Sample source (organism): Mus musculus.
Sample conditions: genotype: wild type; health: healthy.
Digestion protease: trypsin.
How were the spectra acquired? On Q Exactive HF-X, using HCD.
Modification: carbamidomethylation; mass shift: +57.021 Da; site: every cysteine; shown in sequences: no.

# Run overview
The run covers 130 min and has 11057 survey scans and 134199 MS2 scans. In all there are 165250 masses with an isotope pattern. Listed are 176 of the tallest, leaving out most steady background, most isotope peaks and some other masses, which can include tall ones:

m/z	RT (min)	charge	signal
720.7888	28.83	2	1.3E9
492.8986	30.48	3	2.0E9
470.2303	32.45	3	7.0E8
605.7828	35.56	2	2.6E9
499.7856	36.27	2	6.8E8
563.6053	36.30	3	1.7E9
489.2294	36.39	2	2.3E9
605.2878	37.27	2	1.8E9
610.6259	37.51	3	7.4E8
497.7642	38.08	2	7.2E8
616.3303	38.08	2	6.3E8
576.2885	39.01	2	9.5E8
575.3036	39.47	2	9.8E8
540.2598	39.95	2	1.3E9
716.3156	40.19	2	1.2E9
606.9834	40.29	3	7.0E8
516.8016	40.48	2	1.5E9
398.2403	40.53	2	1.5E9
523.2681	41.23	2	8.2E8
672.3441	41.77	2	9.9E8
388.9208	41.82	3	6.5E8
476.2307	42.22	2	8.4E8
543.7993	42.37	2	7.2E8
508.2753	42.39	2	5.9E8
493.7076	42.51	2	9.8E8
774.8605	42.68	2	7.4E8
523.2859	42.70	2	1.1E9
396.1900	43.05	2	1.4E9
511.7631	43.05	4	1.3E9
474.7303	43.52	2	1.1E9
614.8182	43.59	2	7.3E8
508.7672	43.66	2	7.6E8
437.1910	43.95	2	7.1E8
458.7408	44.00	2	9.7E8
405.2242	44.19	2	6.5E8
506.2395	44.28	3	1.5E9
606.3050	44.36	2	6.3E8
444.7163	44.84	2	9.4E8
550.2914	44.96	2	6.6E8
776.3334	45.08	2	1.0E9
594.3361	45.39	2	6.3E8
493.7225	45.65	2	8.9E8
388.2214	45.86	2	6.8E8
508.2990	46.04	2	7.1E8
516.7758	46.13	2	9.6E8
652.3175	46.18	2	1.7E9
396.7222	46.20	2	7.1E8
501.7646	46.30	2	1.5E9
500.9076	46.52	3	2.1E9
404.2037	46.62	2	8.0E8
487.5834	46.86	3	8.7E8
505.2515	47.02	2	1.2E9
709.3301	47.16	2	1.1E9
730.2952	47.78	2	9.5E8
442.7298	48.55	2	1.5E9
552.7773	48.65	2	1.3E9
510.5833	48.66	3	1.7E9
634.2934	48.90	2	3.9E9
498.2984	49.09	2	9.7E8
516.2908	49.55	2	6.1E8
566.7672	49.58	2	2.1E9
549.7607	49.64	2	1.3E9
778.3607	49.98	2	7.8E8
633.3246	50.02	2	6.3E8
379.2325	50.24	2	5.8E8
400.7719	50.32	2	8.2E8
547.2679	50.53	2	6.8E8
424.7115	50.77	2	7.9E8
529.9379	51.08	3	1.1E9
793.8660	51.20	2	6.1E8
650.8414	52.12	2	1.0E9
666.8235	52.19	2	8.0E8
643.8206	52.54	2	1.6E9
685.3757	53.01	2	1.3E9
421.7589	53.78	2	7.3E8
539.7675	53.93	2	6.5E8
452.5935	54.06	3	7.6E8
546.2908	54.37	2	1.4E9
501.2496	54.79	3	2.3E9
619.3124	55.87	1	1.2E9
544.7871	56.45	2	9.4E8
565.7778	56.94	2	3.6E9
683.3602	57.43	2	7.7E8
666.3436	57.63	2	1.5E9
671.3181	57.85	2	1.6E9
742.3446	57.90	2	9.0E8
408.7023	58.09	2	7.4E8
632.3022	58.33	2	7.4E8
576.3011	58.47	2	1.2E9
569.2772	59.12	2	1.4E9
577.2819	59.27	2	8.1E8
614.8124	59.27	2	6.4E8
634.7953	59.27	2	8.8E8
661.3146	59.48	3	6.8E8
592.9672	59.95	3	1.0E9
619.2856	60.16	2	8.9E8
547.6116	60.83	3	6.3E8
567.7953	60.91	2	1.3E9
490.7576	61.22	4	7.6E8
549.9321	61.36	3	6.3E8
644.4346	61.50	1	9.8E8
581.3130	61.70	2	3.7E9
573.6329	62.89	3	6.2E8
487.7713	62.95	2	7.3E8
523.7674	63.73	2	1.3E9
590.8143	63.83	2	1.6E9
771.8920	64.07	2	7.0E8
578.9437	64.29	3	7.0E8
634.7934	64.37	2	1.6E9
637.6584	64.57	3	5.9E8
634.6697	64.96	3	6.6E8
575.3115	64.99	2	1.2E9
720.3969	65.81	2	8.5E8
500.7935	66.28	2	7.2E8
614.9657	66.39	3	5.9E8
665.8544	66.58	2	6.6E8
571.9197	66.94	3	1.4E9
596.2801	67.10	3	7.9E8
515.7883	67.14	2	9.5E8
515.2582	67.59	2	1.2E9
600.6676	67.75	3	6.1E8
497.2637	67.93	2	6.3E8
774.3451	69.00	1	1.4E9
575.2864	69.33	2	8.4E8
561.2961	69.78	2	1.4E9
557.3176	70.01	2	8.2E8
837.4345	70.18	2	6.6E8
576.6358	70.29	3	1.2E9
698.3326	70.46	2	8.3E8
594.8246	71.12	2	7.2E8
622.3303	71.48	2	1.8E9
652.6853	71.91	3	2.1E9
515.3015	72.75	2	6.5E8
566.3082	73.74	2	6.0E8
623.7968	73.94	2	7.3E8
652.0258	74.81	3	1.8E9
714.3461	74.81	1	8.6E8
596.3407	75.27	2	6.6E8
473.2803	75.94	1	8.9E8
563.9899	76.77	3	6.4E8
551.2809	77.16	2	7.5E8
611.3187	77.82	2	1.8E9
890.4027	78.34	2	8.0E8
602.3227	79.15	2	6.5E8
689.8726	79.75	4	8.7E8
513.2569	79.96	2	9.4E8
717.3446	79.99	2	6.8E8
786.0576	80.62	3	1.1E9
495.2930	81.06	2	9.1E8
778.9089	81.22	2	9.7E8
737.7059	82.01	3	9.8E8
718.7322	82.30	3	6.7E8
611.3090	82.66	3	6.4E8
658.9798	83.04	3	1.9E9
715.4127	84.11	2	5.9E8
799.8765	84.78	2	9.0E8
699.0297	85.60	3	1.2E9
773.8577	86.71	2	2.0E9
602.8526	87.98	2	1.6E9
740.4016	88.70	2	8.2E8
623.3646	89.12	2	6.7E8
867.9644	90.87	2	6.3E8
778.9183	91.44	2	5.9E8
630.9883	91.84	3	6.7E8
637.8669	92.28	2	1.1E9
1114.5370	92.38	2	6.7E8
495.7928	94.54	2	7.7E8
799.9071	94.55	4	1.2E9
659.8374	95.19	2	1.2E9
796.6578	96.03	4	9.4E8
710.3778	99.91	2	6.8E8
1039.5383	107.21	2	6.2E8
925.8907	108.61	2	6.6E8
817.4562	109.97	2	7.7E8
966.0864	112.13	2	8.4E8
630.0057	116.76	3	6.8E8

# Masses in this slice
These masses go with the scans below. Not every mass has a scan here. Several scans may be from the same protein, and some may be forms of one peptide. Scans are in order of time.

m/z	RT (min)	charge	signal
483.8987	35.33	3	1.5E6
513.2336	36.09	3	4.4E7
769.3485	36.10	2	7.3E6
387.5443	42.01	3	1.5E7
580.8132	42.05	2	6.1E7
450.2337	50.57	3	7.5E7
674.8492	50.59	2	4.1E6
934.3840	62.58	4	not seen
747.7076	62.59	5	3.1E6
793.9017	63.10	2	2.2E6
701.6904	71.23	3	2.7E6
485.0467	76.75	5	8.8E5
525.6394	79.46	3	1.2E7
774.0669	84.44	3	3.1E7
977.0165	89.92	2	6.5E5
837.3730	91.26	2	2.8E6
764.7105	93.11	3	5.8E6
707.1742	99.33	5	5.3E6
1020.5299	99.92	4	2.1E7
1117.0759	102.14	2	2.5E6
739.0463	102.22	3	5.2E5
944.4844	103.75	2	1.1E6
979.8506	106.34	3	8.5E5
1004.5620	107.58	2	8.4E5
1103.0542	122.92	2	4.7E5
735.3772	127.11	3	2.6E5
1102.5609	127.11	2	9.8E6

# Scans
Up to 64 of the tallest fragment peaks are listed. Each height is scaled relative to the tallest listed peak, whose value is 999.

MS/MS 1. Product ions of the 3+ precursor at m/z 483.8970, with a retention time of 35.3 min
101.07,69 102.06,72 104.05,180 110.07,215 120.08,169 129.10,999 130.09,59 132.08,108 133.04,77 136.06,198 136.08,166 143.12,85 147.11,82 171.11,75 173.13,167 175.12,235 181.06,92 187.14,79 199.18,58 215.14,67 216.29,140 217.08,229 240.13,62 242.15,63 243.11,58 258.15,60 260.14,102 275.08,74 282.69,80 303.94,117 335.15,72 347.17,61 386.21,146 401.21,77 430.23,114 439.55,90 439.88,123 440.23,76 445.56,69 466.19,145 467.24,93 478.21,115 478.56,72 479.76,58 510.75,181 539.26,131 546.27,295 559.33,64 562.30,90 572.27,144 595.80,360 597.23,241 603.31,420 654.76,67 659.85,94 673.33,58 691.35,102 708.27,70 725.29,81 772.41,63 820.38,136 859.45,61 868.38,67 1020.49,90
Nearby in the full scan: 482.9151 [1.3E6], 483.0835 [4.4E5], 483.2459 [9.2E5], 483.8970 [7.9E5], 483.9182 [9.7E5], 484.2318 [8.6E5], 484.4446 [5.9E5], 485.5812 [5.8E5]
Peak assignments: 175.12 [y1 +R], 335.15 [y2 +C], 466.19 [y3 +M], 597.23 [y4 +M], 725.29 [y5 +Q], 539.26 [y8(2+) +RPV], 603.31 [y9(2+) +K], 445.56 [y10(3+) +E], 708.27 [y5-NH3], 217.08 [a2], 101.07 [imm Q], 102.06 [imm E], 104.05 [imm M], 133.04 [imm C(cam)]
Shortlist:
* DEKRPVQMMCR - 99%
Probably co-isolated: MKVASLEESKGDR [z=3] - 260.14 [b2], 347.17 [y3], 562.30 [y5], 820.38 [y7], 1020.49 [y9]

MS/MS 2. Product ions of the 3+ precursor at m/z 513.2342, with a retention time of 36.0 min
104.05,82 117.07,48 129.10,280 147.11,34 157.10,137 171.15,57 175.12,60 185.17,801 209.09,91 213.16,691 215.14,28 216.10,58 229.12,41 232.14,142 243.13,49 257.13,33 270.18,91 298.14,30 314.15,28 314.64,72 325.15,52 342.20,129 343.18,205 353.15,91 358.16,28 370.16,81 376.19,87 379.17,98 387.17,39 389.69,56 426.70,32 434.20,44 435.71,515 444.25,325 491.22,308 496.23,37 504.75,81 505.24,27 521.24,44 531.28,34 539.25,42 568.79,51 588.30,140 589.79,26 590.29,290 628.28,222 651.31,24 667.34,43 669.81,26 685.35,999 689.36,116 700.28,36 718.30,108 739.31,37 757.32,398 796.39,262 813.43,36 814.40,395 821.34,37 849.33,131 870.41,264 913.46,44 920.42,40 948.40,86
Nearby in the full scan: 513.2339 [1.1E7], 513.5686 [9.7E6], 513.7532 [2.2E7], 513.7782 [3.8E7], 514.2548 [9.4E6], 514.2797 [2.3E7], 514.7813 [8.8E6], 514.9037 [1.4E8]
Peak assignments: 175.12 [y1 +R], 232.14 [y2 +G], 434.20 [y4 +SD], 491.22 [y5 +G], 590.29 [y6 +V], 689.36 [y7 +V], 718.30 [b6], 849.33 [b7 +M], 948.40 [b8 +V], 209.09 [y4-NH3(2+)], 700.28 [b6-H2O], 821.34 [a7], 104.05 [imm M]
Shortlist:
* DRQGCTMVVGSDGR - 99%
Probably co-isolated: LVEPGSPAEK [z=2] - 147.11 [y1], 213.16 [b2], 342.20 [b3], 444.25 [y4], 531.28 [y5], 588.30 [y6], 685.35 [y7], 814.40 [y8], 913.46 [y9]

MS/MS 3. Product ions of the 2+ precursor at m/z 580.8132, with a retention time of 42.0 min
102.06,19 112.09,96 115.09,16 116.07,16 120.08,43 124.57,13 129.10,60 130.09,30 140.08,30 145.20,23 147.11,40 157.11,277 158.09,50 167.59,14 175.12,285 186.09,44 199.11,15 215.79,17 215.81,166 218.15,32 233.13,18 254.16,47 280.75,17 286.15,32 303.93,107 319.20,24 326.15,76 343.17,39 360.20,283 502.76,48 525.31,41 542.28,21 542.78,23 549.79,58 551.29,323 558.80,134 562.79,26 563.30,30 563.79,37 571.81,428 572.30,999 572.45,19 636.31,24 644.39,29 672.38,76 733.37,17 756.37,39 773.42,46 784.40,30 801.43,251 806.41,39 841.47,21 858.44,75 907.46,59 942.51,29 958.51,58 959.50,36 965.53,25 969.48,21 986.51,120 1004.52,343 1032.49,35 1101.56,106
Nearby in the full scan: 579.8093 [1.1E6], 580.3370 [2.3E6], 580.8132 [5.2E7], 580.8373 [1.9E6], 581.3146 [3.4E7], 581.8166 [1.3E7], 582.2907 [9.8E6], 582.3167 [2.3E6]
Peak assignments: 175.12 [y1 +R], 360.20 [y3 +GQ], 636.31 [y5 +FE], 806.41 [y7 +GL], 907.46 [y8 +T], 1004.52 [y9 +P], 502.76 [y9(2+)], 254.16 [b2 +RP], 525.31 [b5 +TGL], 672.38 [b6 +F], 801.43 [b7 +E], 858.44 [b8 +G], 986.51 [b9 +Q], 157.11 [y1-H2O], 158.09 [y1-NH3], 286.15 [y2-NH3], 343.17 [y3-NH3], 784.40 [b7-NH3], 969.48 [b9-NH3], 644.39 [a6], 958.51 [a9], 571.81 [p-H2O(2+)], 572.30 [p-NH3(2+)], 186.09 [int GQ], 199.11 [int PT], 102.06 [imm E], 112.09 [imm R-NH3], 120.08 [imm F]
Shortlist:
* RPTGLFEGQR - 99%

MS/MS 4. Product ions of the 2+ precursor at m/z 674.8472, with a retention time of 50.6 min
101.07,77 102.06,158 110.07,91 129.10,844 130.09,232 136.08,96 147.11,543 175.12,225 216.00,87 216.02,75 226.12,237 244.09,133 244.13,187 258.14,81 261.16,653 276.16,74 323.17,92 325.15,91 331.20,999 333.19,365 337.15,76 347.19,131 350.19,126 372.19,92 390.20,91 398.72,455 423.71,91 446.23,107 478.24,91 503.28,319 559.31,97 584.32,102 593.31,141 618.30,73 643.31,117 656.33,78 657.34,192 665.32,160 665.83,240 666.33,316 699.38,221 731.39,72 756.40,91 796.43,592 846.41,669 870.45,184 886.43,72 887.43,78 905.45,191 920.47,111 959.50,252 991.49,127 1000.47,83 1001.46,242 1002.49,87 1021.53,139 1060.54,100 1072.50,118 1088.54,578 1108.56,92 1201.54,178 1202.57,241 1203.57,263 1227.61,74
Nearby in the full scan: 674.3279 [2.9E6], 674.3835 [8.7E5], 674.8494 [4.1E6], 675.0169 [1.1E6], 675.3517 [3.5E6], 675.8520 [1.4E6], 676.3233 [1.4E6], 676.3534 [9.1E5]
Peak assignments: 147.11 [y1 +K], 261.16 [y2 +N], 390.20 [y3 +E], 503.28 [y4 +L], 618.30 [y5 +D], 584.32 [b5], 731.39 [b6 +F], 846.41 [b7 +D], 423.71 [b7(2+)], 959.50 [b8 +L], 1088.54 [b9 +E], 1202.57 [b10 +N], 129.10 [y1-H2O], 130.09 [y1-NH3], 244.13 [y2-NH3], 372.19 [y3-H2O], 1060.54 [a9], 666.33 [p-NH3(2+)], 101.07 [imm Q], 102.06 [imm E], 1203.57 [b10 iso1]
Shortlist:
* LGRQEFDLENK - 99%

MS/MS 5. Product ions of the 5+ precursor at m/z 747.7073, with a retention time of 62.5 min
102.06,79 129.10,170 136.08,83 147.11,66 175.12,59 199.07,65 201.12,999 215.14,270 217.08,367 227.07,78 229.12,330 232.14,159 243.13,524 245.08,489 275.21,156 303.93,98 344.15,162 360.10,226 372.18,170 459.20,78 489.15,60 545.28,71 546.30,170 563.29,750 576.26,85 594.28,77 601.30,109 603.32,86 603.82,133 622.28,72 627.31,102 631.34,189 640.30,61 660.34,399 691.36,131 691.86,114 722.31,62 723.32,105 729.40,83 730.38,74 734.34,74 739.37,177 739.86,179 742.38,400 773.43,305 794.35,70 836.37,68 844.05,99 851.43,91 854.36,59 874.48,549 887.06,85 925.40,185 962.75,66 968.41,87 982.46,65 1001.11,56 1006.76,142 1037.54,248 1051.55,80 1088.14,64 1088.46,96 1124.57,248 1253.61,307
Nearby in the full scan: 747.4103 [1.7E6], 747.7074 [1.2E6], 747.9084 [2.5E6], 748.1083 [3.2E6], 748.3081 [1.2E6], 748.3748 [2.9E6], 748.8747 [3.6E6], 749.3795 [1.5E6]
Peak assignments: 147.11 [y1 +K], 275.21 [y2 +K], 691.36 [y12(2+)], 545.28 [y14(3+) +DH], 734.34 [y19(3+)], 844.05 [y22(3+) +DDV], 887.06 [y23(3+) +E], 925.40 [y24(3+) +D], 968.41 [y25(3+) +E], 1006.76 [y26(3+) +D], 229.12 [b2 +DL], 344.15 [b3 +D], 129.10 [y1-H2O], 201.12 [a2], 360.10 [int DED], 489.15 [int DEDE], 102.06 [imm E]
Shortlist:
* DLDEDEDEDEDDVGEHEDDHPGMEVVLHEDKK - 90%
Probably co-isolated: IEESYTLNSNLGR [z=2] - 175.12 [y1], 232.14 [y2], 243.13 [b2], 372.18 [b3], 546.30 [y5], 622.28 [b5], 660.34 [y6], 723.32 [b6], 773.43 [y7], 874.48 [y8], 1037.54 [y9], 1124.57 [y10], 1253.61 [y11]

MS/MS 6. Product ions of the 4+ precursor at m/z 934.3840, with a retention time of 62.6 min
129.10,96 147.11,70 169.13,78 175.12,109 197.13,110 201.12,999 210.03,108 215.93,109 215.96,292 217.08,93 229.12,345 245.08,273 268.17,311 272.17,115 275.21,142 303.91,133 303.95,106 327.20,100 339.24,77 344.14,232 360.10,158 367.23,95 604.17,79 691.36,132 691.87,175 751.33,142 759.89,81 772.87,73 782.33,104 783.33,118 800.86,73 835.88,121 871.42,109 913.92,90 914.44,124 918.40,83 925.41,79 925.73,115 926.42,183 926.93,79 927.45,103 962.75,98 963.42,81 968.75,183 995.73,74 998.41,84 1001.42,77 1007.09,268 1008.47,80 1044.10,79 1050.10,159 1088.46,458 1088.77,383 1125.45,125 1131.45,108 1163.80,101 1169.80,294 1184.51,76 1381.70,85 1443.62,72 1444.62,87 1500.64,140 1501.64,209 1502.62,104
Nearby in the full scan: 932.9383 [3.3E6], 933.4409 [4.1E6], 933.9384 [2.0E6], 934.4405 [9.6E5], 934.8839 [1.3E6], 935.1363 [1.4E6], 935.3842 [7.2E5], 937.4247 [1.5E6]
Same neutral mass as scan 5, at another charge and at about the same time. The peaks in common include that scan's b2, b3, y1, y2, y12(2+) and y24(3+).
Peak assignments: 147.11 [y1 +K], 275.21 [y2 +K], 1381.70 [y12], 691.36 [y12(2+)], 759.89 [y13(2+) +H], 925.41 [y24(3+)], 229.12 [b2 +DL], 344.14 [b3 +D], 129.10 [y1-H2O], 1443.62 [y25-NH3(2+)], 1500.64 [y26-H2O(2+)], 201.12 [a2], 360.10 [int DED]
Shortlist:
* DLDEDEDEDEDDVGEHEDDHPGMEVVLHEDKK - 60%

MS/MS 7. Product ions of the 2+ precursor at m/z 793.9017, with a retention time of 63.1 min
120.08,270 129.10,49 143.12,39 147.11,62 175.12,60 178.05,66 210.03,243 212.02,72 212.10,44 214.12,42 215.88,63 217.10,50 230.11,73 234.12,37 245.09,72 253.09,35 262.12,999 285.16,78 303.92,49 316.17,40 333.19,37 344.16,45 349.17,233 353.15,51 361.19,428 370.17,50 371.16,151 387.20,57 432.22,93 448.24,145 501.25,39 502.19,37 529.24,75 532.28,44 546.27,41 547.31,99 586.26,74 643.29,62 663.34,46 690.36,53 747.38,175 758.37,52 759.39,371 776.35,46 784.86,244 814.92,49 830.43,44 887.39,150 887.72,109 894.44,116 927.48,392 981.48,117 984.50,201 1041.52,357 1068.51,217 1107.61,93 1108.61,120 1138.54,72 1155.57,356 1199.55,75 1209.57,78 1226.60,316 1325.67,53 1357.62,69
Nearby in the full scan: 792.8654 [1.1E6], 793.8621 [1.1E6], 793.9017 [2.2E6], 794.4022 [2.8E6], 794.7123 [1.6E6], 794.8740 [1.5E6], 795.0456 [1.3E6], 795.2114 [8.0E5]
Peak assignments: 147.11 [y1 +K], 349.17 [y3 +SD], 448.24 [y4 +V], 547.31 [y5 +V], 759.39 [y7 +PD], 830.43 [y8 +A], 927.48 [y9 +P], 984.50 [y10 +G], 1041.52 [y11 +G], 1155.57 [y12 +N], 1226.60 [y13 +A], 663.34 [y14(2+) +V], 262.12 [b2 +FN], 361.19 [b3 +V], 432.22 [b4 +A], 546.27 [b5 +N], 129.10 [y1-H2O], 1138.54 [y12-NH3], 1209.57 [y13-NH3], 245.09 [b2-NH3], 344.16 [b3-NH3], 529.24 [b5-NH3], 586.26 [b6-NH3], 643.29 [b7-NH3], 234.12 [a2], 333.19 [a3], 212.10 [int GGP], 214.12 [int NV], 285.16 [int NVA], 120.08 [imm F]
Shortlist:
* FNVANGGPAPDVVSDK - 90%
Probably co-isolated: QTSAMSSFGGTGGGSVR [z=2] - 175.12 [y1], 230.11 [b2], 532.28 [y6], 690.36 [y8], 747.38 [y9], 894.44 [y10], 981.48 [y11], 1068.51 [y12], 1199.55 [y13], 1357.62 [y15]

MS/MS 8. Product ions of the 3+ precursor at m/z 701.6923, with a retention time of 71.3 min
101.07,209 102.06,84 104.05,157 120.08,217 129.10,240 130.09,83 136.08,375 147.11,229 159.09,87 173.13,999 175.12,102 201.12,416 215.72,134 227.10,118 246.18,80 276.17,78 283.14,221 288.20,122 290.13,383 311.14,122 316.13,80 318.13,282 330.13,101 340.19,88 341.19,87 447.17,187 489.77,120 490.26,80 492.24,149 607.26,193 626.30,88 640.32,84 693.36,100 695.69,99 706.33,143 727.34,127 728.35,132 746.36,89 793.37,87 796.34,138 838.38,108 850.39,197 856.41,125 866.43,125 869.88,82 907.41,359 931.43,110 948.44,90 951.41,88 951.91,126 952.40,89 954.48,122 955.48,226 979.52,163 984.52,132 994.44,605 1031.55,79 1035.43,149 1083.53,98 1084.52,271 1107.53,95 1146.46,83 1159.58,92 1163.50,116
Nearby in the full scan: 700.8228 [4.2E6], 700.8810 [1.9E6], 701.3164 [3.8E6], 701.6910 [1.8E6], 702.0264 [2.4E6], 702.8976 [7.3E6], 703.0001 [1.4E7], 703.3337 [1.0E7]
Peak assignments: 175.12 [y1 +R], 276.17 [y2 +T], 492.24 [y4 +SE], 706.33 [y6 +VD], 793.37 [y7 +S], 850.39 [y8 +G], 907.41 [y9 +G], 994.44 [y10 +S], 1107.53 [y11 +L], 866.43 [b8-NH3], 489.77 [b9-H2O(2+)], 490.26 [b9-NH3(2+)], 101.07 [a1], 695.69 [p-H2O(3+)], 318.13 [int SET], 340.19 [int IPE], 102.06 [imm E]
Shortlist:
* QTEGKIPELLSGGSVDSETR - 99%

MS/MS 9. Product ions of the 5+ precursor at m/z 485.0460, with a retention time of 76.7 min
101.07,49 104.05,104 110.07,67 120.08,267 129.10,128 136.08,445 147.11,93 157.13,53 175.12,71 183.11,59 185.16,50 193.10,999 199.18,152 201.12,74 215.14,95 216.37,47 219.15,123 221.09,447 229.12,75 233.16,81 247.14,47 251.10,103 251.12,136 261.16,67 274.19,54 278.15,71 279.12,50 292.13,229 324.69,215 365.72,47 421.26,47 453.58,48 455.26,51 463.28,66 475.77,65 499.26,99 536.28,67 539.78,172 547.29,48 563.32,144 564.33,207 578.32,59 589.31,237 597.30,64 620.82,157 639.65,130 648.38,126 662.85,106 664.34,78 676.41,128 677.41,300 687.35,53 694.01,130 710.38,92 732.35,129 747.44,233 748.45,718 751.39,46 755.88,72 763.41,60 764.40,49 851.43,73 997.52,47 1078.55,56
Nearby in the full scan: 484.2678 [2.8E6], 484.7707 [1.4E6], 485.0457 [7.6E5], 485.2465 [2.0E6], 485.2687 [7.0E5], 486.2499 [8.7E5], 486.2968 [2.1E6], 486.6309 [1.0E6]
Peak assignments: 175.12 [y1 +R], 274.19 [y2 +V], 421.26 [y3 +F], 536.28 [y4 +D], 664.34 [y5 +Q], 763.41 [y6 +V], 997.52 [y8 +PH], 499.26 [y8(2+)], 687.35 [y11(2+) +FTQ], 755.88 [y12(2+) +H], 639.65 [y15(3+) +YDK], 694.01 [y16(3+) +Y], 732.35 [y17(3+) +D], 199.18 [a2], 101.07 [imm Q], 110.07 [imm H], 120.08 [imm F], 136.08 [imm Y]
Shortlist:
* LLDYYDKHFTQPHVQDFVR - 99%
Probably co-isolated: GYALTAIMK [z=2] - 147.11 [y1], 221.09 [b2], 278.15 [y2], 292.13 [b3], 563.32 [y5], 676.41 [y6], 747.44 [y7]

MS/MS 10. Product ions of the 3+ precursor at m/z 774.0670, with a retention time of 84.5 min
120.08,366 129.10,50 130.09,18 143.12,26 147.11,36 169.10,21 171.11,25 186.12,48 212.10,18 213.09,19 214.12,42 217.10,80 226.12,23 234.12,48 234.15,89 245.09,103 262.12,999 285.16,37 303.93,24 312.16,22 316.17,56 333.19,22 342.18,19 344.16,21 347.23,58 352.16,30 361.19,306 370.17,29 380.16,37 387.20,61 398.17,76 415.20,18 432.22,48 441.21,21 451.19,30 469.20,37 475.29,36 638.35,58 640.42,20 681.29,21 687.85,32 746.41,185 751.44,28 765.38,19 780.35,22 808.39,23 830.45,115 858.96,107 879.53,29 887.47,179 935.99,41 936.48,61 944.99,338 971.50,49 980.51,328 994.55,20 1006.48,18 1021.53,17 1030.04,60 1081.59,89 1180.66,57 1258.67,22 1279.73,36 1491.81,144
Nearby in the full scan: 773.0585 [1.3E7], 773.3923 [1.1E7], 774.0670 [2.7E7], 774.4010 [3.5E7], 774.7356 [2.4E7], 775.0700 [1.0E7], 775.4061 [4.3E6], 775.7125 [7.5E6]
Compared with scan 7, this peptide measures about 733.39 Da heavier. Recurring here: that scan's b2, b3, b4 and y1. Shifted by that mass, divided by the ion's charge: scan 7's y14(2+) to 1030.04 (y20(2+) here).
Peak assignments: 147.11 [y1 +K], 234.15 [y2 +S], 347.23 [y3 +I], 475.29 [y4 +Q], 638.35 [y5 +Y], 751.44 [y6 +I], 879.53 [y7 +K], 994.55 [y8 +D], 1081.59 [y9 +S], 1180.66 [y10 +V], 1279.73 [y11 +V], 1491.81 [y13 +PD], 746.41 [y13(2+)], 830.45 [y15(2+) +PA], 858.96 [y16(2+) +G], 887.47 [y17(2+) +G], 944.99 [y18(2+) +N(+0.98)], 980.51 [y19(2+) +A], 1030.04 [y20(2+) +V], 262.12 [b2 +FN], 361.19 [b3 +V], 432.22 [b4 +A], 129.10 [y1-H2O], 130.09 [y1-NH3], 935.99 [y18-H2O(2+)], 971.50 [y19-H2O(2+)], 1021.53 [y20-NH3(2+)], 245.09 [b2-NH3], 344.16 [b3-NH3], 415.20 [b4-NH3], 234.12 [a2], 333.19 [a3], 143.12 [int VA-CO], 169.10 [int PA], 171.11 [int VA], 186.12 [int NV-CO], 212.10 [int GGP], 213.09 [int PD], 214.12 [int NV], 226.12 [int GPA], 285.16 [int NVA], 312.16 [int PDV], 120.08 [imm F], 936.48 [y18-H2O(2+) iso1]
Shortlist:
* FNVAN(+0.98)GGPAPDVVSDKIYQISK - 99%

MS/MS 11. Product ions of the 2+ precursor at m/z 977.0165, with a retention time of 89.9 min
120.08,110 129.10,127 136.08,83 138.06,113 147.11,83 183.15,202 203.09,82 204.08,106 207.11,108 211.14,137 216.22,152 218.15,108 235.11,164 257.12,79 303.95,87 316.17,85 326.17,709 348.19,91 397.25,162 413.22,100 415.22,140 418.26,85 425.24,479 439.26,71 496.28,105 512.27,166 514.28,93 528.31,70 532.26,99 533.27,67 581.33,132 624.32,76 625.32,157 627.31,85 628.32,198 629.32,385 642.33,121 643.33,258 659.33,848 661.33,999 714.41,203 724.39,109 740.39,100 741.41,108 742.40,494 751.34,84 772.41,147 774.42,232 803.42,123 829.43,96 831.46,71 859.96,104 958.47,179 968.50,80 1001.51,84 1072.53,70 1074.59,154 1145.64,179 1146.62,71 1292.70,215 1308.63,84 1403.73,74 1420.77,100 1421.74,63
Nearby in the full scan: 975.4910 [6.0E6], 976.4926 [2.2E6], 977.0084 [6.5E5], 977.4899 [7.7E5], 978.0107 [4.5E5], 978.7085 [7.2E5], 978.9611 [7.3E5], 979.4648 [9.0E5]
Peak assignments: 147.11 [y1 +K], 218.15 [y2 +A], 418.26 [y4 +SI], 581.33 [y5 +Y], 831.46 [y7 +HI], 1074.59 [y10 +VGS], 1145.64 [y11 +A], 1292.70 [y12 +F], 1420.77 [y13 +Q], 803.42 [y15(2+) +GQ], 859.96 [y16(2+) +I], 235.11 [b2 +SF], 348.19 [b3 +I], 533.27 [b5 +GQ], 661.33 [b6 +Q], 129.10 [y1-H2O], 1403.73 [y13-NH3], 643.33 [b6-H2O], 207.11 [a2], 968.50 [p-NH3(2+)], 120.08 [imm F], 136.08 [imm Y]
Shortlist:
* SFIGQQFAVGSHIYSIAK - 99%

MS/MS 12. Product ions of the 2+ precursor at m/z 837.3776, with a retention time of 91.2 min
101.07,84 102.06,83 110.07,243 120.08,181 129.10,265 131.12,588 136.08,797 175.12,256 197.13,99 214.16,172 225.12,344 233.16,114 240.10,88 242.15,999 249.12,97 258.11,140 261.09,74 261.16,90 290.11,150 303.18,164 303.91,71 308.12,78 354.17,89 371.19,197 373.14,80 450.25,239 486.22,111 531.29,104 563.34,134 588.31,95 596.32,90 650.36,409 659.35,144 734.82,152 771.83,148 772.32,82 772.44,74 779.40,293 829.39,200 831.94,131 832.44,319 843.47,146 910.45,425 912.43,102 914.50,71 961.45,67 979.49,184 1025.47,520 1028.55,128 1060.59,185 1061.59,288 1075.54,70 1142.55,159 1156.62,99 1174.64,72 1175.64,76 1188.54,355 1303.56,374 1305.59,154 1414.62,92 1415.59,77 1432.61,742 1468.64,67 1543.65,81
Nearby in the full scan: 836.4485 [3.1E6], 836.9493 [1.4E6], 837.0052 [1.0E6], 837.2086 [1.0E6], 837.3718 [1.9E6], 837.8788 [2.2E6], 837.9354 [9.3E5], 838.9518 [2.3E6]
Peak assignments: 175.12 [y1 +R], 303.18 [y2 +Q], 450.25 [y3 +F], 563.34 [y4 +L], 650.36 [y5 +S], 779.40 [y6 +E], 910.45 [y7 +M], 1025.47 [y8 +D], 1188.54 [y9 +Y], 1303.56 [y10 +D], 1432.61 [y11 +E], 242.15 [b2 +LQ], 371.19 [b3 +E], 486.22 [b4 +D], 1415.59 [y11-NH3], 1543.65 [y12-NH3], 771.83 [y12-H2O(2+)], 772.32 [y12-NH3(2+)], 225.12 [b2-NH3], 354.17 [b3-NH3], 214.16 [a2], 233.16 [int LF-CO], 240.10 [int QE-H2O], 258.11 [int QE], 261.09 [int ME], 261.16 [int LF], 373.14 [int QED], 101.07 [imm Q], 102.06 [imm E], 120.08 [imm F], 136.08 [imm Y]
Shortlist:
* LQEDYDMESLFQR - 99%

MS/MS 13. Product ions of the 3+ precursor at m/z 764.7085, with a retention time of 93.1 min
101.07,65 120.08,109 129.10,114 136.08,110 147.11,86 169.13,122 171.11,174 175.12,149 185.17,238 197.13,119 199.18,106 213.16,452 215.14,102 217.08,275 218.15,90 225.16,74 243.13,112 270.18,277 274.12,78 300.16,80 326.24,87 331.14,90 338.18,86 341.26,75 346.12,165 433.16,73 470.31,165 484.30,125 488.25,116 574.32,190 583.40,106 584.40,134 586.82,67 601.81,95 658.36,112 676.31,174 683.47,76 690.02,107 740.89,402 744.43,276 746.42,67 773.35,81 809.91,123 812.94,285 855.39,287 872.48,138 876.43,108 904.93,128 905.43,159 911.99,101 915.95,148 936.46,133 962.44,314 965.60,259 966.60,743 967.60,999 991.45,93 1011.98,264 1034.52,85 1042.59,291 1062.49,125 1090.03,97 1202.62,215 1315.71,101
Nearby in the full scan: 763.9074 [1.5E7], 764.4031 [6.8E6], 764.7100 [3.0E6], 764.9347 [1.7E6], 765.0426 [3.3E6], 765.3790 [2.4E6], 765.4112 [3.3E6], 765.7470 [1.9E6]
Peak assignments: 175.12 [y1 +R], 488.25 [y4 +SPE], 676.31 [y6 +GM], 876.43 [y8 +LS], 991.45 [y9 +D], 1062.49 [y10 +A], 855.39 [y15(2+)], 904.93 [y16(2+) +V], 962.44 [y17(2+) +D], 1011.98 [y18(2+) +V], 1090.03 [y20(2+) +GV], 171.11 [b2 +LG], 270.18 [b3 +V], 773.35 [y14-NH3(2+)], 300.16 [int ADL], 101.07 [imm Q], 120.08 [imm F], 905.43 [y16(2+) iso1]
Shortlist:
* LGVVDVFQEDKADLSGMSPER - 99%

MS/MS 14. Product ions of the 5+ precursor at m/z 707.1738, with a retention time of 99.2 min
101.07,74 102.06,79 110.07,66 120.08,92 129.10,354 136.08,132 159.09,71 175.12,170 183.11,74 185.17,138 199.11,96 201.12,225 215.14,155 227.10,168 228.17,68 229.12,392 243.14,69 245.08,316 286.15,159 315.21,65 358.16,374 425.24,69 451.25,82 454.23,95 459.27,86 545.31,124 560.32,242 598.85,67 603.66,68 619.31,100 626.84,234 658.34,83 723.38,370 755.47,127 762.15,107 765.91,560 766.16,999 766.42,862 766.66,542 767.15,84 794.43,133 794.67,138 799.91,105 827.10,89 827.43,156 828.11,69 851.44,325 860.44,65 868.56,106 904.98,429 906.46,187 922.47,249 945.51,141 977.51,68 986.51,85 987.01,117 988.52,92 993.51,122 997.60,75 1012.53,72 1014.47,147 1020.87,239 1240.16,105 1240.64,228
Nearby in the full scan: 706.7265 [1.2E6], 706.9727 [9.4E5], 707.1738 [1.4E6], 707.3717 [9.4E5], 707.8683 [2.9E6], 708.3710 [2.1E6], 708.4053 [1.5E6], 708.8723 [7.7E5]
Peak assignments: nothing assigned
Shortlist: no peptide assigned

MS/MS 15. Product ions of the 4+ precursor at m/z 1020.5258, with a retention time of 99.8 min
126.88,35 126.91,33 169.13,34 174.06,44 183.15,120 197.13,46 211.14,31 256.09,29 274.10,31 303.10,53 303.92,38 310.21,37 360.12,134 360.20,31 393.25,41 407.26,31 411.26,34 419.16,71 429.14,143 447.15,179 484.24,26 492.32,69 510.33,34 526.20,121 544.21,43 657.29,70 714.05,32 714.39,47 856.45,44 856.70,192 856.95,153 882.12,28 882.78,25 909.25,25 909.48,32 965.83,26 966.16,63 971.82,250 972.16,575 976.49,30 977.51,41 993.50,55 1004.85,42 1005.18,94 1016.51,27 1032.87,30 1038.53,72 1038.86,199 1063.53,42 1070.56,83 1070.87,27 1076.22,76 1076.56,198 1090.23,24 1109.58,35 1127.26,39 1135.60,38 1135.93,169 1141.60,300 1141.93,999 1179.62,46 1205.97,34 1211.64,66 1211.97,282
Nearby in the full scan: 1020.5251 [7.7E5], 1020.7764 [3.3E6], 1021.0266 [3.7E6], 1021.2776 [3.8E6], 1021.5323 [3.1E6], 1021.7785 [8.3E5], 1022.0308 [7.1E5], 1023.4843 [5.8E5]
Peak assignments: 360.20 [y3 +GQR], 1070.56 [y20(2+)], 714.05 [y20(3+)], 882.12 [y24(3+)], 971.82 [y27(3+) +PTA], 1004.85 [y28(3+) +V], 1038.53 [y29(3+) +T], 1076.22 [y30(3+) +L], 1141.60 [y32(3+) +PV], 1211.64 [y34(3+) +PI], 174.06 [b1 +(+42.01)-M], 303.10 [b2 +E], 360.12 [b3 +G], 447.15 [b4 +S], 544.21 [b5 +P], 657.29 [b6 +I], 429.14 [b4-H2O], 526.20 [b5-H2O], 419.16 [a4], 256.09 [int EGS-H2O], 274.10 [int EGS], 310.21 [int IPV], 407.26 [int PIPV], 411.26 [int PVLT], 510.33 [int PVLTV], 714.39 [y20(3+) iso1], 972.16 [y27(3+) iso1], 1005.18 [y28(3+) iso1], 1038.86 [y29(3+) iso1], 1076.56 [y30(3+) iso1], 1141.93 [y32(3+) iso1]
Shortlist:
* (+42.01)-MEGSPIPVLTVPTAPYEDQRPTGGGGLRRPTGLFEGQR - 90%

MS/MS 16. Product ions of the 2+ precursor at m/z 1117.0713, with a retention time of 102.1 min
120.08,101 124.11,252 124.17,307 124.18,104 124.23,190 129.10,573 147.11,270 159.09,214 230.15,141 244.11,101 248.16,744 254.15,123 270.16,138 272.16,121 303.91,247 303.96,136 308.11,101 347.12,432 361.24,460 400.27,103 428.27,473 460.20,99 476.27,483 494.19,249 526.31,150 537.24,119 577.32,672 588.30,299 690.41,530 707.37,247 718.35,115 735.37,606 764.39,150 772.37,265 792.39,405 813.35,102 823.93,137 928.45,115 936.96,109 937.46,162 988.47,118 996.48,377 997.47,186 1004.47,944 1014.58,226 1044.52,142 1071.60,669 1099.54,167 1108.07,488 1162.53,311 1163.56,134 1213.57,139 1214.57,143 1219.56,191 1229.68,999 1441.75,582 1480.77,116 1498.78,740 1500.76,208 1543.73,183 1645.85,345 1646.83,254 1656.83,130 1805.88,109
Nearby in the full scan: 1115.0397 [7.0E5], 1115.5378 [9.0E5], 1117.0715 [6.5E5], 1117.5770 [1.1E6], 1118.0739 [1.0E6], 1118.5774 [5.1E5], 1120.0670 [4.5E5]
Peak assignments: 147.11 [y1 +K], 248.16 [y2 +T], 361.24 [y3 +I], 476.27 [y4 +D], 577.32 [y5 +T], 690.41 [y6 +L], 1014.58 [y9 +PNI], 1071.60 [y10 +G], 1229.68 [y12 +GT], 1441.75 [y14 +PD], 1498.78 [y15 +G], 1645.85 [y16 +F], 1805.88 [y17 +C], 996.48 [y18(2+) +W], 428.27 [b3 +KIW], 588.30 [b4 +C], 735.37 [b5 +F], 792.39 [b6 +G], 1004.47 [b8 +PD], 1162.53 [b10 +GT], 1219.56 [b11 +G], 1543.73 [b14 +PNI], 772.37 [b14(2+)], 1656.83 [b15 +L], 936.96 [b17(2+) +TD], 129.10 [y1-H2O], 230.15 [y2-H2O], 1480.77 [y15-H2O], 718.35 [b5-NH3], 400.27 [a3], 707.37 [a5], 764.39 [a6], 1108.07 [p-H2O(2+)], 308.11 [int CF], 347.12 [int WC], 460.20 [int IWC], 494.19 [int WCF], 120.08 [imm F], 159.09 [imm W], 937.46 [b17(2+) iso1]
Shortlist:
* KIWCFGPDGTGPNILTDITK - 99%

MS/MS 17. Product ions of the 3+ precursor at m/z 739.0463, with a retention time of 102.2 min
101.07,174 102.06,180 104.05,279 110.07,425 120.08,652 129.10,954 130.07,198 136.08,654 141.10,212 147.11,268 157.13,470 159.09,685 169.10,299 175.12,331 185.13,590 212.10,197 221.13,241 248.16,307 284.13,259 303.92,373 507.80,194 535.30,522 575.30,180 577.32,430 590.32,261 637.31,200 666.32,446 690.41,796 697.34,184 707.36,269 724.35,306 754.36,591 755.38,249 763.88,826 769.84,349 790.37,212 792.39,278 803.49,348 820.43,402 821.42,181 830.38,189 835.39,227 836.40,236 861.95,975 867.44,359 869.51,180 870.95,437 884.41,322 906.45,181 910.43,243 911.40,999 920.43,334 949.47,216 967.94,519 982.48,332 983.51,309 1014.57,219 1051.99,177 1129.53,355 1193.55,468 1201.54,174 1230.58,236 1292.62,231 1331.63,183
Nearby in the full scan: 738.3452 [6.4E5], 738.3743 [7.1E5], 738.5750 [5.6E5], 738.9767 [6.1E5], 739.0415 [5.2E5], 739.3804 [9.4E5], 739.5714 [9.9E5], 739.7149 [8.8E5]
Peak assignments: 147.11 [y1 +K], 248.16 [y2 +T], 577.32 [y5 +TDI], 690.41 [y6 +L], 803.49 [y7 +I], 507.80 [y9(2+) +PN], 792.39 [b6], 1201.54 [b11], 129.10 [y1-H2O], 754.36 [b14-H2O(2+)], 120.08 [imm F], 159.09 [imm W]
Shortlist:
* KIWCFGPD(-18.01)GTGPNILTDITK - 20%
* KIWCFGPDGT(-18.01)GPNILTDITK - 15%

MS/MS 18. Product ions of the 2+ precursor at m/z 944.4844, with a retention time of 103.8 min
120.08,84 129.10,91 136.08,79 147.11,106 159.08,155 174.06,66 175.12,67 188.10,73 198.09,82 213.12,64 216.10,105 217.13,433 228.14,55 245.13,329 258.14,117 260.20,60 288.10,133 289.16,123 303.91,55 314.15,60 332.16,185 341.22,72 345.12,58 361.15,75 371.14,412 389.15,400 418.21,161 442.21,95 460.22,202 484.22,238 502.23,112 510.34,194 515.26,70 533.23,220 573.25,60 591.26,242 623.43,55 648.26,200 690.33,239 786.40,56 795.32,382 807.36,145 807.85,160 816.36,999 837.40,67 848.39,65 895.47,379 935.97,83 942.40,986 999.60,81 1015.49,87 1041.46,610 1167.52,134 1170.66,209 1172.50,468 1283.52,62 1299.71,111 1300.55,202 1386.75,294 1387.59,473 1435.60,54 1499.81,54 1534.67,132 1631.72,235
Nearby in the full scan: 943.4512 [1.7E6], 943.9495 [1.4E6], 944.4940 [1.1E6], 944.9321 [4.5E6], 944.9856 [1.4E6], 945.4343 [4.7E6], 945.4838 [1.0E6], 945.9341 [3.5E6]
Peak assignments: 147.11 [y1 +K], 260.20 [y2 +L], 510.34 [y4 +HL], 623.43 [y5 +I], 999.60 [y9], 1170.66 [y11 +GN], 1299.71 [y12 +E], 1386.75 [y13 +S], 1499.81 [y14 +L], 174.06 [b1 +(+42.01)-M], 288.10 [b2 +N], 389.15 [b3 +T], 502.23 [b4 +L], 129.10 [y1-H2O], 371.14 [b3-H2O], 484.22 [b4-H2O], 361.15 [a3], 935.97 [p-NH3(2+)], 120.08 [imm F]
Shortlist:
* (+42.01)-MNTLSEGNGTFAIHLLK - 99%

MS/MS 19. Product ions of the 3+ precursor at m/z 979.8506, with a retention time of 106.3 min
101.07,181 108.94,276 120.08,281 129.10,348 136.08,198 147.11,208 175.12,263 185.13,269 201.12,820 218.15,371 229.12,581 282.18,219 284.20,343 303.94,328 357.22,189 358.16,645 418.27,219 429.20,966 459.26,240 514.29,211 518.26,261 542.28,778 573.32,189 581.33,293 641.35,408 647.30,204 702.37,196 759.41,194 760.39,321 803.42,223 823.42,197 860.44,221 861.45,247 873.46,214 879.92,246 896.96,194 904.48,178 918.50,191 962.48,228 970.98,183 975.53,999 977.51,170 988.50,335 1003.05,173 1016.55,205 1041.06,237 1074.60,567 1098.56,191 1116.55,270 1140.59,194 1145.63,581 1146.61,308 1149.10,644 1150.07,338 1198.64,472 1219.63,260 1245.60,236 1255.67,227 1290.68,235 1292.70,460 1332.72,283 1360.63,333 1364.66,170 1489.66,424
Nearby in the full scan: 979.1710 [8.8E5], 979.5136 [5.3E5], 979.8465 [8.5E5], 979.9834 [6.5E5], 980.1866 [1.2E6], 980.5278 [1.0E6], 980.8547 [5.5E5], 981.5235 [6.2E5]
Against scan 11, the neutral mass is about 984.51 Da heavier. Shared peaks include scan 11's y1, y2, y4, y5, y10, y11, y12 and y15(2+). Shifted by that mass: that scan's b2 to 1219.63 (b11 here), b3 to 1332.72 (b12 here).
Peak assignments: 147.11 [y1 +K], 218.15 [y2 +A], 418.27 [y4 +SI], 581.33 [y5 +Y], 918.50 [y8 +SHI], 975.53 [y9 +G], 1074.60 [y10 +V], 1145.63 [y11 +A], 573.32 [y11(2+)], 1292.70 [y12 +F], 803.42 [y15(2+) +GQQ], 1041.06 [y19(2+)], 1098.56 [y20(2+) +D], 1149.10 [y21(2+) +T], 1198.64 [y22(2+) +V], 1290.68 [y24(2+) +AL], 229.12 [b2 +DL], 358.16 [b3 +E], 429.20 [b4 +A], 542.28 [b5 +L], 641.35 [b6 +V], 1219.63 [b11], 1332.72 [b12 +I], 759.41 [b14(2+) +GQ], 823.42 [b15(2+) +Q], 896.96 [b16(2+) +F], 129.10 [y1-H2O], 702.37 [y13-NH3(2+)], 1140.59 [y21-NH3(2+)], 201.12 [a2], 514.29 [a5], 185.13 [int AL], 284.20 [int ALV], 101.07 [imm Q], 120.08 [imm F], 136.08 [imm Y]
Shortlist:
* DLEALVTDKSFIGQQFAVGSHIYSIAK - 99%

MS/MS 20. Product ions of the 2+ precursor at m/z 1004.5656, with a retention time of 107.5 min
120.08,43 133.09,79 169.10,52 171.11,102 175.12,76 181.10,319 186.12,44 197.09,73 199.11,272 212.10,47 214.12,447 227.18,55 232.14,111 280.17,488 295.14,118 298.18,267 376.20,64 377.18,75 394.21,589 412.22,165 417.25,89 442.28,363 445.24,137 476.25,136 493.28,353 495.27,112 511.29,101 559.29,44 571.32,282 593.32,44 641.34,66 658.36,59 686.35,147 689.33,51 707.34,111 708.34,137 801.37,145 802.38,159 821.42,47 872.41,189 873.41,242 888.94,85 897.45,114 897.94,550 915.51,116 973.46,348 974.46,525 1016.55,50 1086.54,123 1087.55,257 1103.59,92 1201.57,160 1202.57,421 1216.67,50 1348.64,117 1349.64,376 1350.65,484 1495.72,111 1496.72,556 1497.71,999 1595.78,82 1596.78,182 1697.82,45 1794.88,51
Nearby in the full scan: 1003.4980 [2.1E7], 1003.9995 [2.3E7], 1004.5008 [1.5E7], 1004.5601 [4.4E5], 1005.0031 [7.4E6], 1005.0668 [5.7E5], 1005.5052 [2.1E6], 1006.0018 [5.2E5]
Peak assignments: 175.12 [y1 +R], 915.51 [y8], 1016.55 [y9 +T], 1103.59 [y10 +S], 1216.67 [y11 +L], 227.18 [b2 +LI]
Shortlist:
* LIIGQN(-17.03)GILSTPAVSCIIR - 20%
* LIIGQ(-17.03)NGILSTPAVSCIIR - 15%

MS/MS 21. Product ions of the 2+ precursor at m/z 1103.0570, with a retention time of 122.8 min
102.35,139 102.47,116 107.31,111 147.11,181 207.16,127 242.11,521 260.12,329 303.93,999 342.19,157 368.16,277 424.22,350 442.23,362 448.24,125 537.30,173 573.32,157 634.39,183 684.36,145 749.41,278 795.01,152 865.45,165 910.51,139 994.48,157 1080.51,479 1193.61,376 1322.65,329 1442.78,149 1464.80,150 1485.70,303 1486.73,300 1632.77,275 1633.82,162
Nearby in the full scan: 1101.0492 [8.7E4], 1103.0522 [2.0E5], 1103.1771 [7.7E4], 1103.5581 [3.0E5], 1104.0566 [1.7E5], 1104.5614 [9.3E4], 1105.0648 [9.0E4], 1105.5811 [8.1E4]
Peak assignments: 147.11 [y1 +K], 634.39 [y5], 749.41 [y6 +D], 1080.51 [y9 +SEN(+0.98)], 1193.61 [y10 +L], 1322.65 [y11 +E], 1485.70 [y12 +Y], 1632.77 [y13 +F], 260.12 [b3 +STA], 573.32 [b6 +ISL], 242.11 [b3-H2O], 442.23 [b5-H2O], 865.45 [b8-H2O], 994.48 [b9-H2O], 424.22 [int LFY]
Shortlist:
* STAISLFYELSEN(+0.98)DLNFIK - 95%

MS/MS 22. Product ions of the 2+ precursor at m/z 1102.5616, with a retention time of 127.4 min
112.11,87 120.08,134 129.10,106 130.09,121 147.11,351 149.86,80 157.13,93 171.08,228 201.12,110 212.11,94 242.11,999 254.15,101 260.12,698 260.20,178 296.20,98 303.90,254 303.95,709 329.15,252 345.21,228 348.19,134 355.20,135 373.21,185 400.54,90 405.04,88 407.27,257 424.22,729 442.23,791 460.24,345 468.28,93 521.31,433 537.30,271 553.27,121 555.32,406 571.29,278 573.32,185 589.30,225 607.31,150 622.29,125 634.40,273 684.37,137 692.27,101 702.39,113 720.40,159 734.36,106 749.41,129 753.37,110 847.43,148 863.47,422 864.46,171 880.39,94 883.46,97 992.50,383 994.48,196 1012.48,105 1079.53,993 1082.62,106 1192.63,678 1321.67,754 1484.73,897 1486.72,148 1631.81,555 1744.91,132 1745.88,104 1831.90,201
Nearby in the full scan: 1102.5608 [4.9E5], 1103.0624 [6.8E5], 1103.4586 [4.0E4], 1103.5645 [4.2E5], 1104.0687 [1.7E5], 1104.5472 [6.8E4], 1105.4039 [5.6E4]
Compared with scan 21, this peptide measures about 0.99 Da lighter. Shared peaks include scan 21's b3, b6, y1, y5 and y6. Shifted by that mass: scan 21's y9 to 1079.53, y10 to 1192.63, y11 to 1321.67, y12 to 1484.73, y13 to 1631.81.
Peak assignments: 147.11 [y1 +K], 260.20 [y2 +I], 407.27 [y3 +F], 521.31 [y4 +N], 634.40 [y5 +L], 749.41 [y6 +D], 863.47 [y7 +N], 992.50 [y8 +E], 1079.53 [y9 +S], 1192.63 [y10 +L], 1321.67 [y11 +E], 1484.73 [y12 +Y], 1631.81 [y13 +F], 1744.91 [y14 +L], 1831.90 [y15 +S], 260.12 [b3 +STA], 373.21 [b4 +I], 460.24 [b5 +S], 573.32 [b6 +L], 720.40 [b7 +F], 883.46 [b8 +Y], 129.10 [y1-H2O], 130.09 [y1-NH3], 734.36 [y12-NH3(2+)], 171.08 [b2-H2O], 242.11 [b3-H2O], 355.20 [b4-H2O], 442.23 [b5-H2O], 555.32 [b6-H2O], 702.39 [b7-H2O], 994.48 [b9-H2O], 345.21 [a4], 201.12 [int IS], 348.19 [int SLF], 553.27 [int LFYE], 120.08 [imm F]
Shortlist:
* STAISLFYELSENDLNFIK - 99%

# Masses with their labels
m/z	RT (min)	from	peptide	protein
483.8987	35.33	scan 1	DEKRPVQMMCR	Serpinb9
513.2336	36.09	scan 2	DRQGCTMVVGSDGR	Pgm5
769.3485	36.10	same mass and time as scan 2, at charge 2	DRQGCTMVVGSDGR	Pgm5
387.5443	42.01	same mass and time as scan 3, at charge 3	RPTGLFEGQR	Pgm5
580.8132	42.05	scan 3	RPTGLFEGQR	Pgm5
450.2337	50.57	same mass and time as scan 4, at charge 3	LGRQEFDLENK	Pgm5
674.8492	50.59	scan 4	LGRQEFDLENK	Pgm5
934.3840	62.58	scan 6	DLDEDEDEDEDDVGEHEDDHPGMEVVLHEDKK (uncertain)	Eftud2, if the peptide is right
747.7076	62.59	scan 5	DLDEDEDEDEDDVGEHEDDHPGMEVVLHEDKK	Eftud2
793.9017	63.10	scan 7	FNVANGGPAPDVVSDK	Pgm5
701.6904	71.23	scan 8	QTEGKIPELLSGGSVDSETR	Serpinb9
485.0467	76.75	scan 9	LLDYYDKHFTQPHVQDFVR	Acsf3
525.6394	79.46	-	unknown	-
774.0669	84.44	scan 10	FNVAN(+0.98)GGPAPDVVSDKIYQISK	Pgm5
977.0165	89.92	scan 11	SFIGQQFAVGSHIYSIAK	Pgm5
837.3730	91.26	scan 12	LQEDYDMESLFQR	Serpinb9
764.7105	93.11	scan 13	LGVVDVFQEDKADLSGMSPER	Serpinb9
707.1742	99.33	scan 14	unknown	-
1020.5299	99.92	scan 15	(+42.01)-MEGSPIPVLTVPTAPYEDQRPTGGGGLRRPTGLFEGQR	Pgm5
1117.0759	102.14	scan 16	KIWCFGPDGTGPNILTDITK	Eef2
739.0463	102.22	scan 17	KIWCFGPD(-18.01)GTGPNILTDITK (only a guess)	Eef2, if the peptide is right
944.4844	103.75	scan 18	(+42.01)-MNTLSEGNGTFAIHLLK	Serpinb9
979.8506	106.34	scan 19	DLEALVTDKSFIGQQFAVGSHIYSIAK	Pgm5
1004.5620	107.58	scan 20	LIIGQN(-17.03)GILSTPAVSCIIR (only a guess)	Pgm5, if the peptide is right
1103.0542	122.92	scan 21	STAISLFYELSEN(+0.98)DLNFIK	Eef2
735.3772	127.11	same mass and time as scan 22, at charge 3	STAISLFYELSENDLNFIK	Eef2
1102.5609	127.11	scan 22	STAISLFYELSENDLNFIK	Eef2

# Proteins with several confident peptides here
- Scans 1, 8, 12, 13 and 18: 5 peptides of Leukocyte elastase inhibitor (Serpinb9, O08797). These scans cover residues 1-17, 139-158, 190-200 and 274-307 of its 374 residues.
- Scans 2, 3, 4, 7, 10, 11, 15 and 19: 8 peptides of Phosphoglucomutase-like protein 5 (Pgm5, Q8BZF8). These scans cover residues 1-38, 56-69, 136-157, 175-185 and 449-475 of its 567 residues. Scan 20 may belong here too.
- Scans 16, 21 and 22: 2 peptides of Elongation factor 2 (Eef2, P58252). These scans cover residues 72-90 and 648-667 of its 858 residues. Scan 17 may belong here too.